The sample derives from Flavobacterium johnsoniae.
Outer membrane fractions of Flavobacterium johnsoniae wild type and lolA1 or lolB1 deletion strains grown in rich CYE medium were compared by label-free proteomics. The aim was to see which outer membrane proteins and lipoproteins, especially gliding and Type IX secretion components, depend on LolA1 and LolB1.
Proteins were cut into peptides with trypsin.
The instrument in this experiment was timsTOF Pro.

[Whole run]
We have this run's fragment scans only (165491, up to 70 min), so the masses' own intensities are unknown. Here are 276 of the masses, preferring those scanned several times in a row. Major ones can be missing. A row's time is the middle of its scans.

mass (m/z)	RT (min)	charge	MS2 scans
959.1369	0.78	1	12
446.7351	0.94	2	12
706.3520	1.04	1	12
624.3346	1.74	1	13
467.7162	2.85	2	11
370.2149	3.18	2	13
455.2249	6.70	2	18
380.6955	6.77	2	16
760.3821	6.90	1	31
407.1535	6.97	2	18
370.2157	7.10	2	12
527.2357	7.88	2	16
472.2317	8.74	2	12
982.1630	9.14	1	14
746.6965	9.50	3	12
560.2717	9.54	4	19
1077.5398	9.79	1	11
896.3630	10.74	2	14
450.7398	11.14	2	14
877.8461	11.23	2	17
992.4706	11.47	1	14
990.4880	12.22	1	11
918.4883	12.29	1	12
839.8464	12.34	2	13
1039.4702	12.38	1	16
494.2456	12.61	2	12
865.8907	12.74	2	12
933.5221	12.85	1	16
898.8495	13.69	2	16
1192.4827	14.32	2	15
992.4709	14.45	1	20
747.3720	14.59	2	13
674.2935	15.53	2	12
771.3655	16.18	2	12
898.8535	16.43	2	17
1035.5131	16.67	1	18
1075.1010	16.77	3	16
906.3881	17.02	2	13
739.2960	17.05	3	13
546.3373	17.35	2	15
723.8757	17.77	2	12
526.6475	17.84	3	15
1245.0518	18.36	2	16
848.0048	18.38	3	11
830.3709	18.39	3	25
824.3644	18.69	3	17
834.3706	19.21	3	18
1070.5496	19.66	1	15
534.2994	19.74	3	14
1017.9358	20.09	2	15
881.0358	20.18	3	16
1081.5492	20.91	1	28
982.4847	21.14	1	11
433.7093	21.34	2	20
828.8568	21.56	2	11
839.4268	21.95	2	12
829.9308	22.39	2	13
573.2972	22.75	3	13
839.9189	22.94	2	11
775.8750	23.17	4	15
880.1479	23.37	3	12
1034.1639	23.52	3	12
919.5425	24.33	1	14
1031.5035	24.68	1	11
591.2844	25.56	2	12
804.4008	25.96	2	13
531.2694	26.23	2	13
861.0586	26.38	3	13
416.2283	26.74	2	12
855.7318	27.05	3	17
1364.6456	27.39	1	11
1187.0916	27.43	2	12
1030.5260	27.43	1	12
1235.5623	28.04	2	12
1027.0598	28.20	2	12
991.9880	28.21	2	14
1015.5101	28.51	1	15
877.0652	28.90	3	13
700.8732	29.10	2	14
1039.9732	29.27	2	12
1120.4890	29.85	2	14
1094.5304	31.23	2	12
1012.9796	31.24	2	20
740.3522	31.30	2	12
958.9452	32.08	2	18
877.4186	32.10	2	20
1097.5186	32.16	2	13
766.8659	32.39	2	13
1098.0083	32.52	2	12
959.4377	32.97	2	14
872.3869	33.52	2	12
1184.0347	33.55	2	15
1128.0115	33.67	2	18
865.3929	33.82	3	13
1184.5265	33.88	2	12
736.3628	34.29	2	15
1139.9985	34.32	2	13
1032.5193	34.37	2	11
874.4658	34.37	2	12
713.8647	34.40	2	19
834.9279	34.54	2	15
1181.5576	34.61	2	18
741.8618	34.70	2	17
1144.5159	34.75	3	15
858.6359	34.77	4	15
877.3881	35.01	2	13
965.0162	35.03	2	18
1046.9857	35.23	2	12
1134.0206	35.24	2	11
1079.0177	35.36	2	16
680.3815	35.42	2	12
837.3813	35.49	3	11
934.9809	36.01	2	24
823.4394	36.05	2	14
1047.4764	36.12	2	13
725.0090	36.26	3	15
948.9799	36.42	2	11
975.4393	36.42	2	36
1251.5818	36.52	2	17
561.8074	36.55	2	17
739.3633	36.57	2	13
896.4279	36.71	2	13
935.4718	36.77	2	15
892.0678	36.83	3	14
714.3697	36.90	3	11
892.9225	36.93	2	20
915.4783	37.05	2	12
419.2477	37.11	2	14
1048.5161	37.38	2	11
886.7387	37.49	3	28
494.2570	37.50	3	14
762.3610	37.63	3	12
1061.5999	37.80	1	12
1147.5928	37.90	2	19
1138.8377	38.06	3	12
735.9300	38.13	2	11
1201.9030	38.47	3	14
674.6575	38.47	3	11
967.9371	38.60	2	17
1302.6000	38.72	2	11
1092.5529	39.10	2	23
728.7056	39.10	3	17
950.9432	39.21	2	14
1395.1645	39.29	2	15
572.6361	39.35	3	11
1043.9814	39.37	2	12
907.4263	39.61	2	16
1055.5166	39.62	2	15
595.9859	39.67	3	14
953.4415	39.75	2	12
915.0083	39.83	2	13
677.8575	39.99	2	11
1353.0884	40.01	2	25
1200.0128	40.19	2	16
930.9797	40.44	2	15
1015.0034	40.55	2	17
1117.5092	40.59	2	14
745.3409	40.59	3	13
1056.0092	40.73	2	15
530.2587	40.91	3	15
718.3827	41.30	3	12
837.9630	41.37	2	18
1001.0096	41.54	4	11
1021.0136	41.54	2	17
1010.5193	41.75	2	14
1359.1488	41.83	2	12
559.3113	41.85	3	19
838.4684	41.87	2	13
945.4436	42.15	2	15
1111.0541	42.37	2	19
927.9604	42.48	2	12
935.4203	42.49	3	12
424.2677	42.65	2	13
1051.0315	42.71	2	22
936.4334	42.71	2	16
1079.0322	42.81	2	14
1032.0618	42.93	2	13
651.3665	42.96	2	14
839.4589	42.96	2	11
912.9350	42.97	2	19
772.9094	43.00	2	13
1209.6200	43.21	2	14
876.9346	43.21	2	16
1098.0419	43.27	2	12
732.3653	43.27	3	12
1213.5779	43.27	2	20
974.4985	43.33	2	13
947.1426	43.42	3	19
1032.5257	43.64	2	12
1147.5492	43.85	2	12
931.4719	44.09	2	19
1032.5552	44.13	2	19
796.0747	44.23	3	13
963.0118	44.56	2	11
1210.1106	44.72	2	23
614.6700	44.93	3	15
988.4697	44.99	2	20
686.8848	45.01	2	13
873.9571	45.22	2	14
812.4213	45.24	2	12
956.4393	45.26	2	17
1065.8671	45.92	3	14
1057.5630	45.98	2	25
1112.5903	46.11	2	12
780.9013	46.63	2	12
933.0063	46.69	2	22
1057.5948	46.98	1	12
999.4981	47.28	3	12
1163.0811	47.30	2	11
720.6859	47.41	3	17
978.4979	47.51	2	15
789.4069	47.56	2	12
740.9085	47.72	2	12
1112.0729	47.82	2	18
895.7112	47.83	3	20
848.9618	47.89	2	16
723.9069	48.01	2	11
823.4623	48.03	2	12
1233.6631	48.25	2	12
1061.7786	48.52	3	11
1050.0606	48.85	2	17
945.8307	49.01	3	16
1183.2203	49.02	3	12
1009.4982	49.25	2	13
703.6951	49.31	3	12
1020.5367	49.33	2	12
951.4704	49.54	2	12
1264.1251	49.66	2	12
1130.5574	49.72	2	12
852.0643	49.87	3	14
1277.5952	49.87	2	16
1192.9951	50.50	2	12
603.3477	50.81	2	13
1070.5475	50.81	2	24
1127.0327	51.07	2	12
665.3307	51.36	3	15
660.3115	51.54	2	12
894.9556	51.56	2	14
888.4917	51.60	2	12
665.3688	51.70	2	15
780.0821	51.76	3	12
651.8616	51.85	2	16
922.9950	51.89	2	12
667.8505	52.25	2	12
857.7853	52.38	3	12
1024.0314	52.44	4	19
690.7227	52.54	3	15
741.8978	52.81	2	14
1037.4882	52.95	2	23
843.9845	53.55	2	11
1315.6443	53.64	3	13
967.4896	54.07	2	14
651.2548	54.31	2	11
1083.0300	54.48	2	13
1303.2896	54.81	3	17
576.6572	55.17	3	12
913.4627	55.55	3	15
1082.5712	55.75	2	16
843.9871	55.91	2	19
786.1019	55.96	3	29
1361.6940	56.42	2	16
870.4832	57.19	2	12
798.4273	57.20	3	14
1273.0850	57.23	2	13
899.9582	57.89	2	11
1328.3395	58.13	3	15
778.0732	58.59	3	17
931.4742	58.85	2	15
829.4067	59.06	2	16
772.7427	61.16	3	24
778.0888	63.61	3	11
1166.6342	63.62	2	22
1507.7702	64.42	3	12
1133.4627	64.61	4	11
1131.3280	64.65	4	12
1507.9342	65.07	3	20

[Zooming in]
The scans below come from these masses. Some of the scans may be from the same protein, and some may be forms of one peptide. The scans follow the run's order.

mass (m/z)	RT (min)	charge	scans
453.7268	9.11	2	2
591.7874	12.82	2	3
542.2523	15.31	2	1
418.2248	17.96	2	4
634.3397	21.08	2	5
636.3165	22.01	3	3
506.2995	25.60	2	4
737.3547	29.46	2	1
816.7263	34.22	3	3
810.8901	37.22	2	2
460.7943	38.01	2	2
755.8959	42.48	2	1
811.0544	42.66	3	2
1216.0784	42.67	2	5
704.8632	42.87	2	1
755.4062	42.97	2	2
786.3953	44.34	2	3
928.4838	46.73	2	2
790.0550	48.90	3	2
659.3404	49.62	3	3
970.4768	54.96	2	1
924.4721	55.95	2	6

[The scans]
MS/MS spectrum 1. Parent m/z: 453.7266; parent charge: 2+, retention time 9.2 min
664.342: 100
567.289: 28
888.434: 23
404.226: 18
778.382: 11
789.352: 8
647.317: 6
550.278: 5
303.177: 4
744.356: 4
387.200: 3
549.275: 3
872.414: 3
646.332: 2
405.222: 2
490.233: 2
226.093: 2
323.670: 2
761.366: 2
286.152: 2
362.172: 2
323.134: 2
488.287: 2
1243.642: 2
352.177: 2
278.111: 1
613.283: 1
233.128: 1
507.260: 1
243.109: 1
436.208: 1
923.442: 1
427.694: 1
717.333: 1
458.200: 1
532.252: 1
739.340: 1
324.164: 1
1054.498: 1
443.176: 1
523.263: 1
Matches:
  QNPYTQR: secure
Identified fragments: 243.109 is b2 | 286.152 is y2-NH3 | 303.177 is y2 | 323.134 is b3-NH3 | 323.670 is y5-H2O++ | 324.164 is y5-NH3++ | 362.172 is internal PYT | 387.200 is y3-NH3 | 404.226 is y3 | 490.233 is internal PYTQ | 549.275 is y4-H2O | 567.289 is y4 | 646.332 is y5-H2O | 647.317 is y5-NH3 | 664.342 is y5 | 778.382 is y6

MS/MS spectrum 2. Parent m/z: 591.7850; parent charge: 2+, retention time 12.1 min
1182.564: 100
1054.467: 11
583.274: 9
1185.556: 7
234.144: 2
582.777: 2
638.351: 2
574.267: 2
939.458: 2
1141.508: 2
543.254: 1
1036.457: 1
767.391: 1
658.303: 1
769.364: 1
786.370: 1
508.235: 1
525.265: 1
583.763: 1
Matches:
  KDGDELQYSK: secure
Identified fragments: 234.144 is y2 | 508.235 is y4-NH3 | 525.265 is y4 | 582.777 is precursor-H2O++ | 583.274 is precursor-NH3++ | 638.351 is y5 | 658.303 is b6 | 767.391 is y6 | 786.370 is b7 | 1036.457 is b9 | 1054.467 is y9 | 1182.564 is precursor

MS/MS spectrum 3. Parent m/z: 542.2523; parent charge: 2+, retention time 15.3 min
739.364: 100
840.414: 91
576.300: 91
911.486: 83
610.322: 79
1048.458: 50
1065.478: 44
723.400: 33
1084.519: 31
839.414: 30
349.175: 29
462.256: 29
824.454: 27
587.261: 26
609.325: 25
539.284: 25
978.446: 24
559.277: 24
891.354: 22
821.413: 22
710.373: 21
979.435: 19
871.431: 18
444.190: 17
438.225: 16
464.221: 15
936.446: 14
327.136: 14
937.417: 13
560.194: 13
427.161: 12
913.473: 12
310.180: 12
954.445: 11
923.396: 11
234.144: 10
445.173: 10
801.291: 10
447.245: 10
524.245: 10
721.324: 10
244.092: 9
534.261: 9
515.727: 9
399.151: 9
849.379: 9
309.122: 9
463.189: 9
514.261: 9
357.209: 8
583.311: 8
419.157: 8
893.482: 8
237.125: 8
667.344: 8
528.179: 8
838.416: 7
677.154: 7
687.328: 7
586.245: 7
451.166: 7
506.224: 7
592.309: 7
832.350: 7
Matches:
  ENTYNLDSK: secure
Identified fragments: 234.144 is y2 | 244.092 is b2 | 327.136 is b3-H2O | 349.175 is y3 | 462.256 is y4 | 506.224 is internal YNLD | 559.277 is y5-NH3 | 576.300 is y5 | 739.364 is y6 | 832.350 is b7-H2O | 840.414 is y7 | 936.446 is y8-H2O | 937.417 is y8-NH3 | 954.445 is y8

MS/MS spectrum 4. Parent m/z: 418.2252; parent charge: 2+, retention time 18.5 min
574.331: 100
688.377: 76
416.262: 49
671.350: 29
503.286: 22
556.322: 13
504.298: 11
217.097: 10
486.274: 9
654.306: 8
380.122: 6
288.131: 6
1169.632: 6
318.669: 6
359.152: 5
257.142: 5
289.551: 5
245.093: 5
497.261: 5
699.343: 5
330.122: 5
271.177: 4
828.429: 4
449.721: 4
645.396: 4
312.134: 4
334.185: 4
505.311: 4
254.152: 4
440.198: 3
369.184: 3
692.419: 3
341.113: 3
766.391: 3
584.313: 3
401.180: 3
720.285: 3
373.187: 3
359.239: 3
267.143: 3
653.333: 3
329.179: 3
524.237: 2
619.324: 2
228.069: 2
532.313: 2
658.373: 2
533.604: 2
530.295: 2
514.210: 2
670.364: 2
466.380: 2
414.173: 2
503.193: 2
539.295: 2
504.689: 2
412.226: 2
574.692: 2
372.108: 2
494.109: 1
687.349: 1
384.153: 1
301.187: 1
Matches:
  FNASGAIR: secure
Identified fragments: 245.093 is b2-NH3 | 271.177 is y2-NH3 | 359.239 is y3 | 416.262 is y4 | 486.274 is y5-NH3 | 503.286 is y5 | 556.322 is y6-H2O | 574.331 is y6 | 670.364 is y7-H2O | 671.350 is y7-NH3 | 688.377 is y7

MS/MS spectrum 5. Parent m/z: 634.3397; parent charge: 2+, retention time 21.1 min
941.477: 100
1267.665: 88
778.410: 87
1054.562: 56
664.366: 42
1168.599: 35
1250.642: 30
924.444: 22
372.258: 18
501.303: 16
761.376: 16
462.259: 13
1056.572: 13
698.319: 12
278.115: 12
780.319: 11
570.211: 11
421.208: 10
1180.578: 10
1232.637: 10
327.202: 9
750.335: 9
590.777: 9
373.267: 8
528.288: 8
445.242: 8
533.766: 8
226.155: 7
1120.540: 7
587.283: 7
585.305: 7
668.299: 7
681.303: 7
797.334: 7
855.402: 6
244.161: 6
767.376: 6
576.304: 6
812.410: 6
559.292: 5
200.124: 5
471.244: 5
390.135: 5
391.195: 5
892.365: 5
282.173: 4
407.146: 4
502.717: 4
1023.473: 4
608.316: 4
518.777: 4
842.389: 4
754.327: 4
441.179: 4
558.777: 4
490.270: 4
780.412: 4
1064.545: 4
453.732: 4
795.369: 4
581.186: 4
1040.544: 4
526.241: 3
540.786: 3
Matches:
  VNLYNYEKPK: secure
Identified fragments: 226.155 is y2-H2O | 244.161 is y2 | 278.115 is internal YN | 327.202 is b3 | 372.258 is y3 | 391.195 is internal NLY | 421.208 is internal YEK | 441.179 is internal YNY | 471.244 is y7++ | 490.270 is b4 | 501.303 is y4 | 518.777 is y8-H2O++ | 587.283 is b5-NH3 | 664.366 is y5 | 750.335 is b6-NH3 | 761.376 is y6-NH3 | 767.376 is b6 | 778.410 is y6 | 924.444 is y7-NH3 | 941.477 is y7 | 1054.562 is y8 | 1168.599 is y9 | 1267.665 is precursor

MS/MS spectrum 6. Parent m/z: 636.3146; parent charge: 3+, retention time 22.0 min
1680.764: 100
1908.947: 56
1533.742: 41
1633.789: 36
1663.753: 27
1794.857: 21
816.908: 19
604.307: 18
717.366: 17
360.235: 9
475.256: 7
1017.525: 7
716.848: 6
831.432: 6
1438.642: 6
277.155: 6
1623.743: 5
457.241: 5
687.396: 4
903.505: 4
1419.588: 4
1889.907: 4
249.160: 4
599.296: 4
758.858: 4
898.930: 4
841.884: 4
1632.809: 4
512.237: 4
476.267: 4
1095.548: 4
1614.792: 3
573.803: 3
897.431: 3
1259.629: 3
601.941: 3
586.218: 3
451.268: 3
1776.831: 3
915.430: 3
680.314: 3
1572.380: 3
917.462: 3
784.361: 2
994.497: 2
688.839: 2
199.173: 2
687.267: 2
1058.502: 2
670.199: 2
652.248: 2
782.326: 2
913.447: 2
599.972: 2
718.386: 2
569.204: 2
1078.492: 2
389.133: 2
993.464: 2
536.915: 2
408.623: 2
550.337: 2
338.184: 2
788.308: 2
Matches:
  LIGGQNNDTYNIEN[Deamidated]GRK: probable
Identified fragments: 360.235 is y3 | 451.268 is b5-H2O | 475.256 is y4 | 604.307 is y5 | 831.432 is y7 | 897.431 is y16++ | 913.447 is b9 | 994.497 is y8 | 1058.502 is b10-H2O | 1095.548 is y9 | 1438.642 is y12 | 1623.743 is y14 | 1663.753 is y15-NH3 | 1680.764 is y15 | 1776.831 is y16-NH3

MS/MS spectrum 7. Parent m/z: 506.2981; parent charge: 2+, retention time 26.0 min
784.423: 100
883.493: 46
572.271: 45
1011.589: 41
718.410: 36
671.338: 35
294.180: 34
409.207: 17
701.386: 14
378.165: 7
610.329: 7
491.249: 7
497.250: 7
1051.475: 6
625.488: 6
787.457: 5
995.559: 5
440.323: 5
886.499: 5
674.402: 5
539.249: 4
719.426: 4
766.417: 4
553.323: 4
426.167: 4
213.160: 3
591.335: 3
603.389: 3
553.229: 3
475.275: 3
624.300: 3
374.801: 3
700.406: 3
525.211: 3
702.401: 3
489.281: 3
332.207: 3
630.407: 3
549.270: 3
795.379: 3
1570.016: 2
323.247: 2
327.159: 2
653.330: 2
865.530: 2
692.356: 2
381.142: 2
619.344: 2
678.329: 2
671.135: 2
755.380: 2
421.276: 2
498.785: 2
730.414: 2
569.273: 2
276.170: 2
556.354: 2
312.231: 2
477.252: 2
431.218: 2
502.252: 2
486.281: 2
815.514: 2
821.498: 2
Matches:
  KVIVYDFK: secure
Identified fragments: 213.160 is internal VI | 276.170 is y2-H2O | 294.180 is y2 | 323.247 is b3-H2O | 378.165 is internal VYD | 409.207 is y3 | 426.167 is internal YDF | 440.323 is b4 | 491.249 is internal IVYD | 572.271 is y4 | 603.389 is b5 | 653.330 is y5-H2O | 671.338 is y5 | 700.406 is b6-H2O | 701.386 is b6-NH3 | 718.410 is b6 | 766.417 is y6-H2O | 784.423 is y6 | 883.493 is y7 | 1011.589 is precursor

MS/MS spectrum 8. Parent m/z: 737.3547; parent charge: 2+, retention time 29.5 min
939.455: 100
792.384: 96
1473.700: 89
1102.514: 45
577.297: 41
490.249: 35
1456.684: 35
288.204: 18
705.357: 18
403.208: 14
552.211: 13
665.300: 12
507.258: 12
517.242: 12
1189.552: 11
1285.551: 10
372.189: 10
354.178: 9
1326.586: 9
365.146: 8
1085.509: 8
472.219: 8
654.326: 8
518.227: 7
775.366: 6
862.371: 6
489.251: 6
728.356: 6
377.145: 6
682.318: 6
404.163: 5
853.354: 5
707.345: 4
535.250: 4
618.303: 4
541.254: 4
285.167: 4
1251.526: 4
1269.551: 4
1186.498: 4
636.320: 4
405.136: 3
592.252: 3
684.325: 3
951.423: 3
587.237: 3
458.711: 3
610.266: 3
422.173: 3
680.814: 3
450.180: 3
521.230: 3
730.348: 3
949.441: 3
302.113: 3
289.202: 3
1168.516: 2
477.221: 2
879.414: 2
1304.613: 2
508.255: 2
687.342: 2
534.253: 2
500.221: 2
Matches:
  LGNSYFSQSSDLR: secure
Identified fragments: 288.204 is y2 | 354.178 is b4-H2O | 365.146 is internal NSY | 372.189 is b4 | 507.258 is a5 | 517.242 is b5-H2O | 518.227 is b5-NH3 | 535.250 is b5 | 577.297 is y5 | 654.326 is a6 | 665.300 is b6-NH3 | 680.814 is y12++ | 682.318 is b6 | 687.342 is y6-H2O | 705.357 is y6 | 728.356 is precursor-H2O++ | 775.366 is y7-NH3 | 792.384 is y7 | 879.414 is b8-H2O | 939.455 is y8 | 1085.509 is y9-NH3 | 1102.514 is y9 | 1186.498 is b11 | 1189.552 is y10 | 1473.700 is precursor

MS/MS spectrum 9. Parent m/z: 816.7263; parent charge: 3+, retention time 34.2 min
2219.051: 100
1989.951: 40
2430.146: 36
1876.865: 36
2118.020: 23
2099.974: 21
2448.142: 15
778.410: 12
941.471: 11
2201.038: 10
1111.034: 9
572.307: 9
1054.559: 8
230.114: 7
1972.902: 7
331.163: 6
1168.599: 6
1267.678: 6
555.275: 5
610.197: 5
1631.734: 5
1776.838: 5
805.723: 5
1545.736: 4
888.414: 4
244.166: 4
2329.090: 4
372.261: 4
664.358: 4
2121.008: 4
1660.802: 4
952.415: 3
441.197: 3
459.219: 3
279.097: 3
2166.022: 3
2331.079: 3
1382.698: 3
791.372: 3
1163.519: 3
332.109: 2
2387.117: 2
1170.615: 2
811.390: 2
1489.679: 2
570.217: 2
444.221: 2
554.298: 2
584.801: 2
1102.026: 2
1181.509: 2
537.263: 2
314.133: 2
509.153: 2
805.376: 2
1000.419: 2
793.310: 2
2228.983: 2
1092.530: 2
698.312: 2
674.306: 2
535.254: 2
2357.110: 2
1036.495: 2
Relative to scan 5, the neutral mass is about 1180.49 Da heavier. Shared peaks include scan 5's y2, y3, y5, y6, y7, y8 and y9.
Matches:
  TQTQLTDDYDVNLYNYEKPK: secure
Identified fragments: 230.114 is b2 | 244.166 is y2 | 279.097 is internal DY | 314.133 is b3-NH3 | 331.163 is b3 | 332.109 is internal TDD | 372.261 is y3 | 459.219 is b4 | 509.153 is internal DDYD | 535.254 is internal NYEK | 554.298 is b5-H2O | 555.275 is b5-NH3 | 570.217 is internal YNYE | 572.307 is b5 | 584.801 is y9++ | 664.358 is y5 | 778.410 is y6 | 888.414 is y14++ | 941.471 is y7 | 1054.559 is y8 | 1168.599 is y9 | 1181.509 is b10 | 1267.678 is y10 | 1382.698 is y11 | 1489.679 is b13-H2O | 1545.736 is y12 | 1660.802 is y13 | 1876.865 is y15 | 1972.902 is y16-NH3 | 1989.951 is y16 | 2099.974 is y17-H2O | 2118.020 is y17 | 2201.038 is y18-H2O | 2219.051 is y18 | 2329.090 is y19-H2O

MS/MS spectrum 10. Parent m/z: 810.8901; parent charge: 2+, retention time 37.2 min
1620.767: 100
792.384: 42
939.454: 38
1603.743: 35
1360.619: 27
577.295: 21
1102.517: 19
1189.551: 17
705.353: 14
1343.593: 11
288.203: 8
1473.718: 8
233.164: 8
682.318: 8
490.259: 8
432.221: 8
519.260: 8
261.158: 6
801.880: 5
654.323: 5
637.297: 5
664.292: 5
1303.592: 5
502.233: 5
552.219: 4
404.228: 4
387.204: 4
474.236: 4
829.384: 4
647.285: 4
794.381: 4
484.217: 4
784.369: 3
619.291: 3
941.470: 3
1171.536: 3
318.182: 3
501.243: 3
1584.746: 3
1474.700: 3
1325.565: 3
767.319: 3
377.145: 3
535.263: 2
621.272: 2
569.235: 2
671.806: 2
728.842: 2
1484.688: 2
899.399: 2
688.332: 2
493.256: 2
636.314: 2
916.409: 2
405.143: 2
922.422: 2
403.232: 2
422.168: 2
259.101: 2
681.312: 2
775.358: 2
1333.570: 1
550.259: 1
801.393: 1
Against scan 8, the neutral mass is about 147.07 Da heavier. The peaks in common include scan 8's y2, y5, y6, y7, y8, y9 and y10. Shifted by that mass: that scan's b4 to 519.260 (b5 here), b5 to 682.318 (b6 here), b6 to 829.384 (b7 here), b11 to 1333.570 (b12 here).
Matches:
  FLGNSYFSQSSDLR: secure
Identified fragments: 233.164 is a2 | 261.158 is b2 | 288.203 is y2 | 318.182 is b3 | 403.232 is y3 | 404.228 is a4 | 422.168 is internal GNSY | 432.221 is b4 | 490.259 is y4 | 501.243 is b5-H2O | 502.233 is b5-NH3 | 519.260 is b5 | 577.295 is y5 | 654.323 is a6 | 671.806 is y12-H2O++ | 682.318 is b6 | 688.332 is y6-NH3 | 705.353 is y6 | 728.842 is y13-NH3++ | 775.358 is y7-NH3 | 792.384 is y7 | 801.393 is a7 | 801.880 is precursor-H2O++ | 829.384 is b7 | 899.399 is b8-NH3 | 916.409 is b8 | 922.422 is y8-NH3 | 939.454 is y8 | 1102.517 is y9 | 1171.536 is y10-H2O | 1189.551 is y10 | 1303.592 is y11 | 1333.570 is b12 | 1343.593 is y12-NH3 | 1360.619 is y12 | 1473.718 is y13 | 1620.767 is precursor

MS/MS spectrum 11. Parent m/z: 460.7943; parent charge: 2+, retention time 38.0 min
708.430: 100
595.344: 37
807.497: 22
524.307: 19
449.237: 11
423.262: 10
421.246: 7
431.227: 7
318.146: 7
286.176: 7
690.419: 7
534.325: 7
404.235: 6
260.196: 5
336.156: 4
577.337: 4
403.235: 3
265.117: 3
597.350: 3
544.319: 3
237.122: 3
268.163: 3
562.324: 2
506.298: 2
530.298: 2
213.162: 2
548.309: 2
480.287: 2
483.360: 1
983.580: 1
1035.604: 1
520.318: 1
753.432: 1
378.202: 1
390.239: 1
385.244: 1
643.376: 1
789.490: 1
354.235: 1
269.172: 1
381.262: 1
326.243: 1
Matches:
  LVLATYIK: uncertain
  LVLATYLK: uncertain
Identified fragments (top candidate): 213.162 is b2 | 237.122 is internal TY-CO | 260.196 is y2 | 265.117 is internal TY | 268.163 is internal LAT-H2O | 286.176 is internal LAT | 318.146 is internal ATY-H2O | 326.243 is b3 | 336.156 is internal ATY | 378.202 is internal TYI | 385.244 is internal VLAT | 423.262 is y3 | 449.237 is internal LATY | 506.298 is y4-H2O | 524.307 is y4 | 577.337 is y5-H2O | 595.344 is y5 | 643.376 is b6-H2O | 690.419 is y6-H2O | 708.430 is y6 | 789.490 is y7-H2O | 807.497 is y7

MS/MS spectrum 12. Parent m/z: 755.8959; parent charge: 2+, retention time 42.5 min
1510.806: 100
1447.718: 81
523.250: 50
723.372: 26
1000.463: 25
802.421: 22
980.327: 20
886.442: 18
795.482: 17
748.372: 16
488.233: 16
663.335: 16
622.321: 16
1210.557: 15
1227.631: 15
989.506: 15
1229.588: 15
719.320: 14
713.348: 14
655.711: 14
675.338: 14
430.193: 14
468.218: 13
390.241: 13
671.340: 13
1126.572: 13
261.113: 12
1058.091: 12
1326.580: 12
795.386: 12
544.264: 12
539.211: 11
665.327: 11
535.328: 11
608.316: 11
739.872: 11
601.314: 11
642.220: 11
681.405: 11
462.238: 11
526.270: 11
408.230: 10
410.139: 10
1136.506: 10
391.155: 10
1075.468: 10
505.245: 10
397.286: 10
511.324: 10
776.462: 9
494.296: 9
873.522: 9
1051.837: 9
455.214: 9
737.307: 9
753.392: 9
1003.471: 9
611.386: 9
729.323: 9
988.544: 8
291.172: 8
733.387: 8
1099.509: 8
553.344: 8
Matches:
  LGINLNYTVN[Deamidated]NFK: probable
  LGINLNYTVNN[Deamidated]FK: outside chance
Identified fragments (top candidate): 408.230 is y3 | 494.296 is b5-NH3 | 505.245 is y4-H2O | 511.324 is b5 | 523.250 is y4 | 622.321 is y5 | 723.372 is y6 | 886.442 is y7 | 988.544 is b9 | 1000.463 is y8 | 1210.557 is y10-NH3

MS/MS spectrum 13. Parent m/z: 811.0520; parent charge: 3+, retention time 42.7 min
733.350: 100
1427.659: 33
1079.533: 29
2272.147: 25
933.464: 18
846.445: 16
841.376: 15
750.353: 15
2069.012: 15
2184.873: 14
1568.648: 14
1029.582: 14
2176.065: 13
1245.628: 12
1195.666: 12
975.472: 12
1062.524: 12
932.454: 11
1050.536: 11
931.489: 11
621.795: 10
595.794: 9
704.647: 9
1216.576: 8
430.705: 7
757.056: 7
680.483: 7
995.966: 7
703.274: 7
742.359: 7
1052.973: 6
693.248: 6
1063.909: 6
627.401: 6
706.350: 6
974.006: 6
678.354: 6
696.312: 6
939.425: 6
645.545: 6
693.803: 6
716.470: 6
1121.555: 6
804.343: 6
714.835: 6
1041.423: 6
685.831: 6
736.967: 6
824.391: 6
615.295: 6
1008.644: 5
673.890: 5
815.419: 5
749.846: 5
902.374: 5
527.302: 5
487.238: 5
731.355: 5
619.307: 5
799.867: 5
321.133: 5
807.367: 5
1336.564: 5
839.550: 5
Matches:
  AILNNNYEFYQGASLGGDTDLR: probable
Identified fragments: 619.307 is y5 | 733.350 is y7 | 750.353 is y14++ | 846.445 is y8 | 932.454 is b8 | 933.464 is y9 | 1079.533 is b9 | 1427.659 is b12

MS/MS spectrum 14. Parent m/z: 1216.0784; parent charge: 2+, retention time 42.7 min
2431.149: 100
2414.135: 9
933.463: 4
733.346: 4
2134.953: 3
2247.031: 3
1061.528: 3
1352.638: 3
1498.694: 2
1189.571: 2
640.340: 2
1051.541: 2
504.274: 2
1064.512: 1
Matches:
  AILNNNYEFYQGASLGGDTDLR: probable
Identified fragments: 504.274 is y4 | 640.340 is b6 | 733.346 is y7 | 933.463 is y9 | 1061.528 is y11 | 1189.571 is y12 | 1352.638 is y13 | 1498.694 is b13 | 2247.031 is y20 | 2431.149 is precursor

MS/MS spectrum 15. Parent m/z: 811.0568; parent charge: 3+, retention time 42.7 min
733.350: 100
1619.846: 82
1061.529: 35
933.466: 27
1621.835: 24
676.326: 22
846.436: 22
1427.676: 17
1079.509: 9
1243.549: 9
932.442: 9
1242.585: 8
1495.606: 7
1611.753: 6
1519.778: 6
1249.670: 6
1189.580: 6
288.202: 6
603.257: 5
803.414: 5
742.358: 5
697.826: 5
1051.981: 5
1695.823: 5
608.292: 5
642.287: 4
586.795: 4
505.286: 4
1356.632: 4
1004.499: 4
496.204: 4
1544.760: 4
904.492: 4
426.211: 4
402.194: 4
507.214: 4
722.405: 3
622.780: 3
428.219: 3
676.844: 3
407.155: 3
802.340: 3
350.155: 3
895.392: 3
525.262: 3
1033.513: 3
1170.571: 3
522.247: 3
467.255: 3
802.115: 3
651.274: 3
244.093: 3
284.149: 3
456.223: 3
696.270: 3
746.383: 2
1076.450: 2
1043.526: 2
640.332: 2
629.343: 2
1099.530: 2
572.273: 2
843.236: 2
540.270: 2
The same neutral mass as scan 14, in a different charge state and at about the same time. Recurring here: scan 14's b6, y7, y9, y11 and y12.
Matches:
  AILNNNYEFYQGASLGGDTDLR: secure
Identified fragments: 288.202 is y2 | 407.155 is internal NYE | 456.223 is internal LNNN | 640.332 is b6 | 676.326 is y6 | 733.350 is y7 | 803.414 is b7 | 846.436 is y8 | 932.442 is b8 | 933.466 is y9 | 1004.499 is y10 | 1043.526 is y11-H2O | 1061.529 is y11 | 1079.509 is b9 | 1189.580 is y12 | 1242.585 is b10 | 1427.676 is b12 | 1611.753 is y15-NH3

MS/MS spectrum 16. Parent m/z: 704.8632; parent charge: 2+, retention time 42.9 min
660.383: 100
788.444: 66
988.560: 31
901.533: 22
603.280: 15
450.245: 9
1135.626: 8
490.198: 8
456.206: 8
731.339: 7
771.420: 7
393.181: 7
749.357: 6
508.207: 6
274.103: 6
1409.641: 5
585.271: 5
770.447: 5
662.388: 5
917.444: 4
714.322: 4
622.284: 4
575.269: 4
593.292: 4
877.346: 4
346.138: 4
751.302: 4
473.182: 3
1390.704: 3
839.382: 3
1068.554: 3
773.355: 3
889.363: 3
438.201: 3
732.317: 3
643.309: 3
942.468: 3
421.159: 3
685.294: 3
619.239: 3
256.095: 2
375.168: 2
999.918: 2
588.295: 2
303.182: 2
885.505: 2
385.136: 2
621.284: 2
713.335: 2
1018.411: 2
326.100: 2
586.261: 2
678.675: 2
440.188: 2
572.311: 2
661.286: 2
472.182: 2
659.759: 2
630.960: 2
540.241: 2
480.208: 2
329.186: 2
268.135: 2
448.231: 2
Matches:
  GSEFSIQPIFQR: secure
Identified fragments: 256.095 is b3-H2O | 274.103 is b3 | 303.182 is y2 | 450.245 is y3 | 480.208 is a5 | 490.198 is b5-H2O | 508.207 is b5 | 593.292 is a6 | 603.280 is b6-H2O | 621.284 is b6 | 660.383 is y5 | 731.339 is b7-H2O | 732.317 is b7-NH3 | 749.357 is b7 | 771.420 is y6-NH3 | 788.444 is y6 | 901.533 is y7 | 942.468 is b9-NH3 | 988.560 is y8 | 1135.626 is y9

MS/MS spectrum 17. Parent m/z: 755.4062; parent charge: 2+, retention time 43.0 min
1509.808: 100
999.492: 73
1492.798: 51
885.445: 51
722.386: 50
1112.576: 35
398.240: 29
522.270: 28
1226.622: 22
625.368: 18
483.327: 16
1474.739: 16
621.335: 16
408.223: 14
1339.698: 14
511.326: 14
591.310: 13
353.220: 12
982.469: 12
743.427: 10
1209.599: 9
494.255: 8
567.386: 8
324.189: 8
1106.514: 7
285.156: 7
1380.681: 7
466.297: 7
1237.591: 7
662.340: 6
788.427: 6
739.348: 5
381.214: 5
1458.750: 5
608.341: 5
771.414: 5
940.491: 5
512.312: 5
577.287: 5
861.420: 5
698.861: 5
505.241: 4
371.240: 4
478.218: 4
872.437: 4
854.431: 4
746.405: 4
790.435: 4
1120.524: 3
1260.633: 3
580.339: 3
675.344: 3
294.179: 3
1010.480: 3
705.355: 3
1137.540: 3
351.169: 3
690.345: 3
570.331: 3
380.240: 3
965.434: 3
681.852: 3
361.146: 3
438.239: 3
Relative to scan 12, this peptide measures about 0.98 Da lighter. Recurring here: scan 12's b5 and y3. Shifted by that mass: that scan's y4 to 522.270, y5 to 621.335, y6 to 722.386, y7 to 885.445, y8 to 999.492.
Matches:
  LGINLNYTVNNFK: secure
Identified fragments: 285.156 is internal GIN | 294.179 is y2 | 381.214 is b4-NH3 | 398.240 is b4 | 408.223 is y3 | 483.327 is a5 | 505.241 is y4-NH3 | 511.326 is b5 | 522.270 is y4 | 608.341 is b6-NH3 | 621.335 is y5 | 625.368 is b6 | 690.345 is y12-NH3++ | 698.861 is y12++ | 705.355 is y6-NH3 | 722.386 is y6 | 746.405 is precursor-H2O++ | 771.414 is b7-NH3 | 788.427 is b7 | 872.437 is b8-NH3 | 885.445 is y7 | 982.469 is y8-NH3 | 999.492 is y8 | 1112.576 is y9 | 1209.599 is y10-NH3 | 1226.622 is y10 | 1339.698 is y11 | 1509.808 is precursor

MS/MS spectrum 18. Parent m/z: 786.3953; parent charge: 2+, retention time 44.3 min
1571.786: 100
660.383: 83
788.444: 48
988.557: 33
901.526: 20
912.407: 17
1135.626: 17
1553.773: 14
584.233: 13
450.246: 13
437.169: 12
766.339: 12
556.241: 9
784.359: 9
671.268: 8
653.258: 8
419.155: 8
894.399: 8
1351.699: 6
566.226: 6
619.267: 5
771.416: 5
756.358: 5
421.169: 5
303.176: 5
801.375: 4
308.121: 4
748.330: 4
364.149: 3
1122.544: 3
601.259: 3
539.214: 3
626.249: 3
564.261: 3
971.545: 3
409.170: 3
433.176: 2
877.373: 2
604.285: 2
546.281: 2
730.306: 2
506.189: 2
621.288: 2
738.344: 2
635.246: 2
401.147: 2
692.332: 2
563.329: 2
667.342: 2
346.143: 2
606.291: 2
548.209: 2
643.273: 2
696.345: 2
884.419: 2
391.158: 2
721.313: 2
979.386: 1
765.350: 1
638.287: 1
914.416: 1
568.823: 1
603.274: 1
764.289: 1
Against scan 16, this peptide measures about 163.06 Da heavier. Recurring here: scan 16's y2, y3, y5, y6, y7, y8 and y9. Shifted by that mass: scan 16's b3 to 437.169 (b4 here), b5 to 671.268 (b6 here), b6 to 784.359 (b7 here), b7 to 912.407 (b8 here).
Matches:
  YGSEFSIQPIFQR: secure
Identified fragments: 303.176 is y2 | 308.121 is b3 | 364.149 is internal SEF | 409.170 is a4 | 419.155 is b4-H2O | 421.169 is internal GSEF | 437.169 is b4 | 450.246 is y3 | 556.241 is a5 | 563.329 is y4 | 566.226 is b5-H2O | 584.233 is b5 | 643.273 is a6 | 653.258 is b6-H2O | 660.383 is y5 | 667.342 is y11-H2O++ | 671.268 is b6 | 696.345 is y12-NH3++ | 756.358 is a7 | 766.339 is b7-H2O | 771.416 is y6-NH3 | 784.359 is b7 | 788.444 is y6 | 884.419 is a8 | 894.399 is b8-H2O | 901.526 is y7 | 912.407 is b8 | 988.557 is y8 | 1122.544 is b10 | 1135.626 is y9 | 1351.699 is y11 | 1571.786 is precursor

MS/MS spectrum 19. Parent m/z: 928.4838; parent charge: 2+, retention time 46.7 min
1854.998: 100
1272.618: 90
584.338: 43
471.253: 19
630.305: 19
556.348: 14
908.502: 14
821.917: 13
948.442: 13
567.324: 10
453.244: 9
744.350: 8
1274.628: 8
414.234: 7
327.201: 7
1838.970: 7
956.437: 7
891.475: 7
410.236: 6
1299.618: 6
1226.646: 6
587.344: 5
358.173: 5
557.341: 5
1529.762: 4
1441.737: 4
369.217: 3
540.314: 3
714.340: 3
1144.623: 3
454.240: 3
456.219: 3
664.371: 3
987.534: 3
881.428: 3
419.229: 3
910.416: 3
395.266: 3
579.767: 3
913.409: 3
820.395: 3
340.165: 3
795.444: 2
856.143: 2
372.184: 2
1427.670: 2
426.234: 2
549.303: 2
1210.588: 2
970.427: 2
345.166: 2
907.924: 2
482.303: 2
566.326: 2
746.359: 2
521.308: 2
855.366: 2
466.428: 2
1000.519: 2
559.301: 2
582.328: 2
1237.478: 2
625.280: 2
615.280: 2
Matches:
  NVISGLPNIGFNPDDGVK: secure
Identified fragments: 327.201 is b3 | 414.234 is b4 | 453.244 is b5-H2O | 471.253 is b5 | 566.326 is b6-H2O | 579.767 is y11-NH3++ | 584.338 is b6 | 630.305 is y6 | 664.371 is b7-NH3 | 744.350 is y7 | 795.444 is b8 | 821.917 is y16++ | 908.502 is b9 | 948.442 is y9 | 1226.646 is b12 | 1272.618 is y12 | 1529.762 is y15

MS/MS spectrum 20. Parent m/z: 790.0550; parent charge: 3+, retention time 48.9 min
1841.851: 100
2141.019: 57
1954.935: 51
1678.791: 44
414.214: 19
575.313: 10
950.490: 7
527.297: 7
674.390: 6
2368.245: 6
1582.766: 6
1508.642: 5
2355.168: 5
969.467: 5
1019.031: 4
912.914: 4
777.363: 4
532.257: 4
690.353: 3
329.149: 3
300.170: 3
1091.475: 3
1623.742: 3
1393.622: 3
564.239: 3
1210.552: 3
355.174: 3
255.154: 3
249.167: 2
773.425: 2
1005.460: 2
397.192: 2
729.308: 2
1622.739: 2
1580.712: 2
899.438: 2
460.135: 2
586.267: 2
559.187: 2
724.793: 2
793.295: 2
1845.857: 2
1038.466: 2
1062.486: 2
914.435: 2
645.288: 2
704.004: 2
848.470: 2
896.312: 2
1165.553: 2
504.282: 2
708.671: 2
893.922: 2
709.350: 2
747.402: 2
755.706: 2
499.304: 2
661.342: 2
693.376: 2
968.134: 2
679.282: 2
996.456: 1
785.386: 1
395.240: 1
Matches:
  NLWIYGLDDNDVFEVKGDQK: probable
Identified fragments: 300.170 is internal LW | 414.214 is b3 | 499.304 is a4 | 504.282 is internal FEVK | 527.297 is b4 | 575.313 is y5 | 674.390 is y6 | 690.353 is b5 | 912.914 is y16-NH3++ | 950.490 is y8 | 969.467 is y17-NH3++ | 1062.486 is y18-NH3++ | 1678.791 is y15 | 1841.851 is y16 | 1954.935 is y17 | 2141.019 is y18

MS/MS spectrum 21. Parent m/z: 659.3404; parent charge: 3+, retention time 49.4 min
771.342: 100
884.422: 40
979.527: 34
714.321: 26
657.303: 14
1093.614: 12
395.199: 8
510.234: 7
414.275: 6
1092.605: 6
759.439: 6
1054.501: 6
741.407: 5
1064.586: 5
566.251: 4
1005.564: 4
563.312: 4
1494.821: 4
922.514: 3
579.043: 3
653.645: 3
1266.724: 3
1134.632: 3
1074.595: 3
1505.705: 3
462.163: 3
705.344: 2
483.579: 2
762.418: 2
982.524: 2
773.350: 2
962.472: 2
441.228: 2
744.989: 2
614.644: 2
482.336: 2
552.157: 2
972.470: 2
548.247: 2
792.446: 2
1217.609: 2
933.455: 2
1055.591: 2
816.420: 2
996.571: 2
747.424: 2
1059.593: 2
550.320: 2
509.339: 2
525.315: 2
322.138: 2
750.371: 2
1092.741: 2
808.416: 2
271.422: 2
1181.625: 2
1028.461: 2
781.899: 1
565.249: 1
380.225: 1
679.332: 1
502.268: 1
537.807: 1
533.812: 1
Matches:
  KTIAPFTYGILGGFDYGR: probable
Identified fragments: 322.138 is internal TYG | 380.225 is b7++ | 395.199 is y3 | 414.275 is b4 | 510.234 is y4 | 537.807 is b10-H2O++ | 657.303 is y5 | 714.321 is y6 | 759.439 is b7 | 771.342 is y7 | 781.899 is y14++ | 884.422 is y8 | 922.514 is b8 | 979.527 is b9 | 1074.595 is b10-H2O | 1092.605 is b10 | 1217.609 is y11

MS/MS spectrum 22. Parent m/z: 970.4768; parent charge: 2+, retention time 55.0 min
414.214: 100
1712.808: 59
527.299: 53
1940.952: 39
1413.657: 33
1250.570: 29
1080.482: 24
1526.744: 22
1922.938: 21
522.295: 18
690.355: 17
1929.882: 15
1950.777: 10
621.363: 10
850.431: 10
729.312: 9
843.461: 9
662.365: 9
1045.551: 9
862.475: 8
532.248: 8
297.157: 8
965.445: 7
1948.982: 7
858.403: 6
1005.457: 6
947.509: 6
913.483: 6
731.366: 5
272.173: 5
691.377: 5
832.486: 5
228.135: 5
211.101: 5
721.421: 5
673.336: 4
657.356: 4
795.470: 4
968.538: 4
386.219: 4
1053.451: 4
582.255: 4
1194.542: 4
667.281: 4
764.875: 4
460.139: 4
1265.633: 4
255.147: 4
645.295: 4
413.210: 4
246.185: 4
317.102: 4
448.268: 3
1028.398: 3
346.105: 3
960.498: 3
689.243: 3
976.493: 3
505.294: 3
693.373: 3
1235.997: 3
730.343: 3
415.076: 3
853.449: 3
Compared with scan 20, this peptide measures about 428.20 Da lighter. Recurring here: scan 20's b3, b4 and b5. Moved by the same mass: that scan's y6 to 246.185 (y2 here), y8 to 522.295 (y4 here), y15 to 1250.570 (y11 here), y16 to 1413.657 (y12 here), y17 to 1526.744 (y13 here).
Matches:
  NLWIYGLDDNDVFEVK: secure
Identified fragments: 228.135 is b2 | 246.185 is y2 | 386.219 is a3 | 414.214 is b3 | 522.295 is y4 | 527.299 is b4 | 621.363 is y5 | 662.365 is a5 | 673.336 is b5-NH3 | 690.355 is b5 | 730.343 is b6-NH3 | 850.431 is y7 | 965.445 is y8 | 1080.482 is y9 | 1250.570 is y11 | 1413.657 is y12 | 1526.744 is y13 | 1712.808 is y14

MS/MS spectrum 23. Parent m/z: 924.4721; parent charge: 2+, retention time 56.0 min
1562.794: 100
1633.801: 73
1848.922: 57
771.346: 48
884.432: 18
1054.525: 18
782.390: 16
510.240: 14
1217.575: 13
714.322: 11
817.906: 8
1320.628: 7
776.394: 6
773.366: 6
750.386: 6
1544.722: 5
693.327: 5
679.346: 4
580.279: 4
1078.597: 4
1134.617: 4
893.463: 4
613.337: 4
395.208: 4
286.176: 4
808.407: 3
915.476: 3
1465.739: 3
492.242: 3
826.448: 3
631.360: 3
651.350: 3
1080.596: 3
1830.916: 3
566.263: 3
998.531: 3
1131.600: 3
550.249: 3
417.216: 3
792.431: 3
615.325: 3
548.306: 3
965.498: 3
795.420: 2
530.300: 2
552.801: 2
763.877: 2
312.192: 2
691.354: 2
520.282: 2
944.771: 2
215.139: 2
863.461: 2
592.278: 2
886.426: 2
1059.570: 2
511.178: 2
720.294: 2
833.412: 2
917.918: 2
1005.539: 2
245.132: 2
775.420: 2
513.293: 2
Compared with scan 21, this peptide measures about 128.07 Da lighter. Shared peaks include that scan's y3, y4, y6, y7 and y8.
Matches:
  TIAPFTYGILGGFDYGR: secure
Identified fragments: 215.139 is b2 | 286.176 is b3 | 395.208 is y3 | 417.216 is internal APFT | 510.240 is y4 | 530.300 is b5 | 566.263 is internal PFTYG | 613.337 is b6-H2O | 679.346 is internal PFTYGI | 714.322 is y6 | 771.346 is y7 | 773.366 is y14-NH3++ | 776.394 is b7-H2O | 808.407 is y15-H2O++ | 833.412 is b8-H2O | 884.432 is y8 | 915.476 is precursor-H2O++ | 1054.525 is y10 | 1059.570 is b10-H2O | 1134.617 is b11 | 1217.575 is y11 | 1465.739 is y13 | 1562.794 is y14 | 1633.801 is y15

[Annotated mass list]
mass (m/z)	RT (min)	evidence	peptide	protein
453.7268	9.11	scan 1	QNPYTQR	Metallophosphoesterase (A5FA43)
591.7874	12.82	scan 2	KDGDELQYSK	Metallophosphoesterase (A5FA43)
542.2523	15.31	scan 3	ENTYNLDSK	Metallophosphoesterase (A5FA43)
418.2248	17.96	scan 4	FNASGAIR	Metallophosphoesterase (A5FA43)
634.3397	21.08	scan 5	VNLYNYEKPK	Metallophosphoesterase (A5FA43)
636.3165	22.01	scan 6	LIGGQNNDTYNIEN[Deamidated]GRK	Metallophosphoesterase (A5FA43)
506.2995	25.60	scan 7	KVIVYDFK	Metallophosphoesterase (A5FA43)
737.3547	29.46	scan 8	LGNSYFSQSSDLR	Metallophosphoesterase (A5FA43)
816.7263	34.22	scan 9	TQTQLTDDYDVNLYNYEKPK	Metallophosphoesterase (A5FA43)
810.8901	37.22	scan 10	FLGNSYFSQSSDLR	Metallophosphoesterase (A5FA43)
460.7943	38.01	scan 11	LVLATYIK (I or L uncertain)	Metallophosphoesterase (A5FA43)
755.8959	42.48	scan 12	LGINLNYTVN[Deamidated]NFK (site uncertain)	Metallophosphoesterase (A5FA43)
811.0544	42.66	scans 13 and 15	AILNNNYEFYQGASLGGDTDLR	Metallophosphoesterase (A5FA43)
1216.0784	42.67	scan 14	AILNNNYEFYQGASLGGDTDLR	Metallophosphoesterase (A5FA43)
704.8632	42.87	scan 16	GSEFSIQPIFQR	Metallophosphoesterase (A5FA43)
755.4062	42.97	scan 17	LGINLNYTVNNFK	Metallophosphoesterase (A5FA43)
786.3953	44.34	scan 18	YGSEFSIQPIFQR	Metallophosphoesterase (A5FA43)
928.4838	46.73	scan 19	NVISGLPNIGFNPDDGVK	Metallophosphoesterase (A5FA43)
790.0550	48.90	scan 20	NLWIYGLDDNDVFEVKGDQK	Metallophosphoesterase (A5FA43)
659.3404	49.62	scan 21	KTIAPFTYGILGGFDYGR	Metallophosphoesterase (A5FA43)
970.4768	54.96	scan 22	NLWIYGLDDNDVFEVK	Metallophosphoesterase (A5FA43)
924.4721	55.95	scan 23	TIAPFTYGILGGFDYGR	Metallophosphoesterase (A5FA43)

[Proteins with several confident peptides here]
- Scans 1, 2, 3, 4, 5, 6, 7, 8, 9, 10, 11, 12, 13, 14, 15, 16, 17, 18, 19, 20, 21, 22 and 23: 20 peptides of Metallophosphoesterase (Fjoh_4929, A5FA43). These scans cover residues 797-806, 815-834, 841-864, 867-895, 897-934, 1005-1012, 1017-1029, 1116-1123, 1126-1147, 1154-1167 and 1175-1192 of its 1243 residues.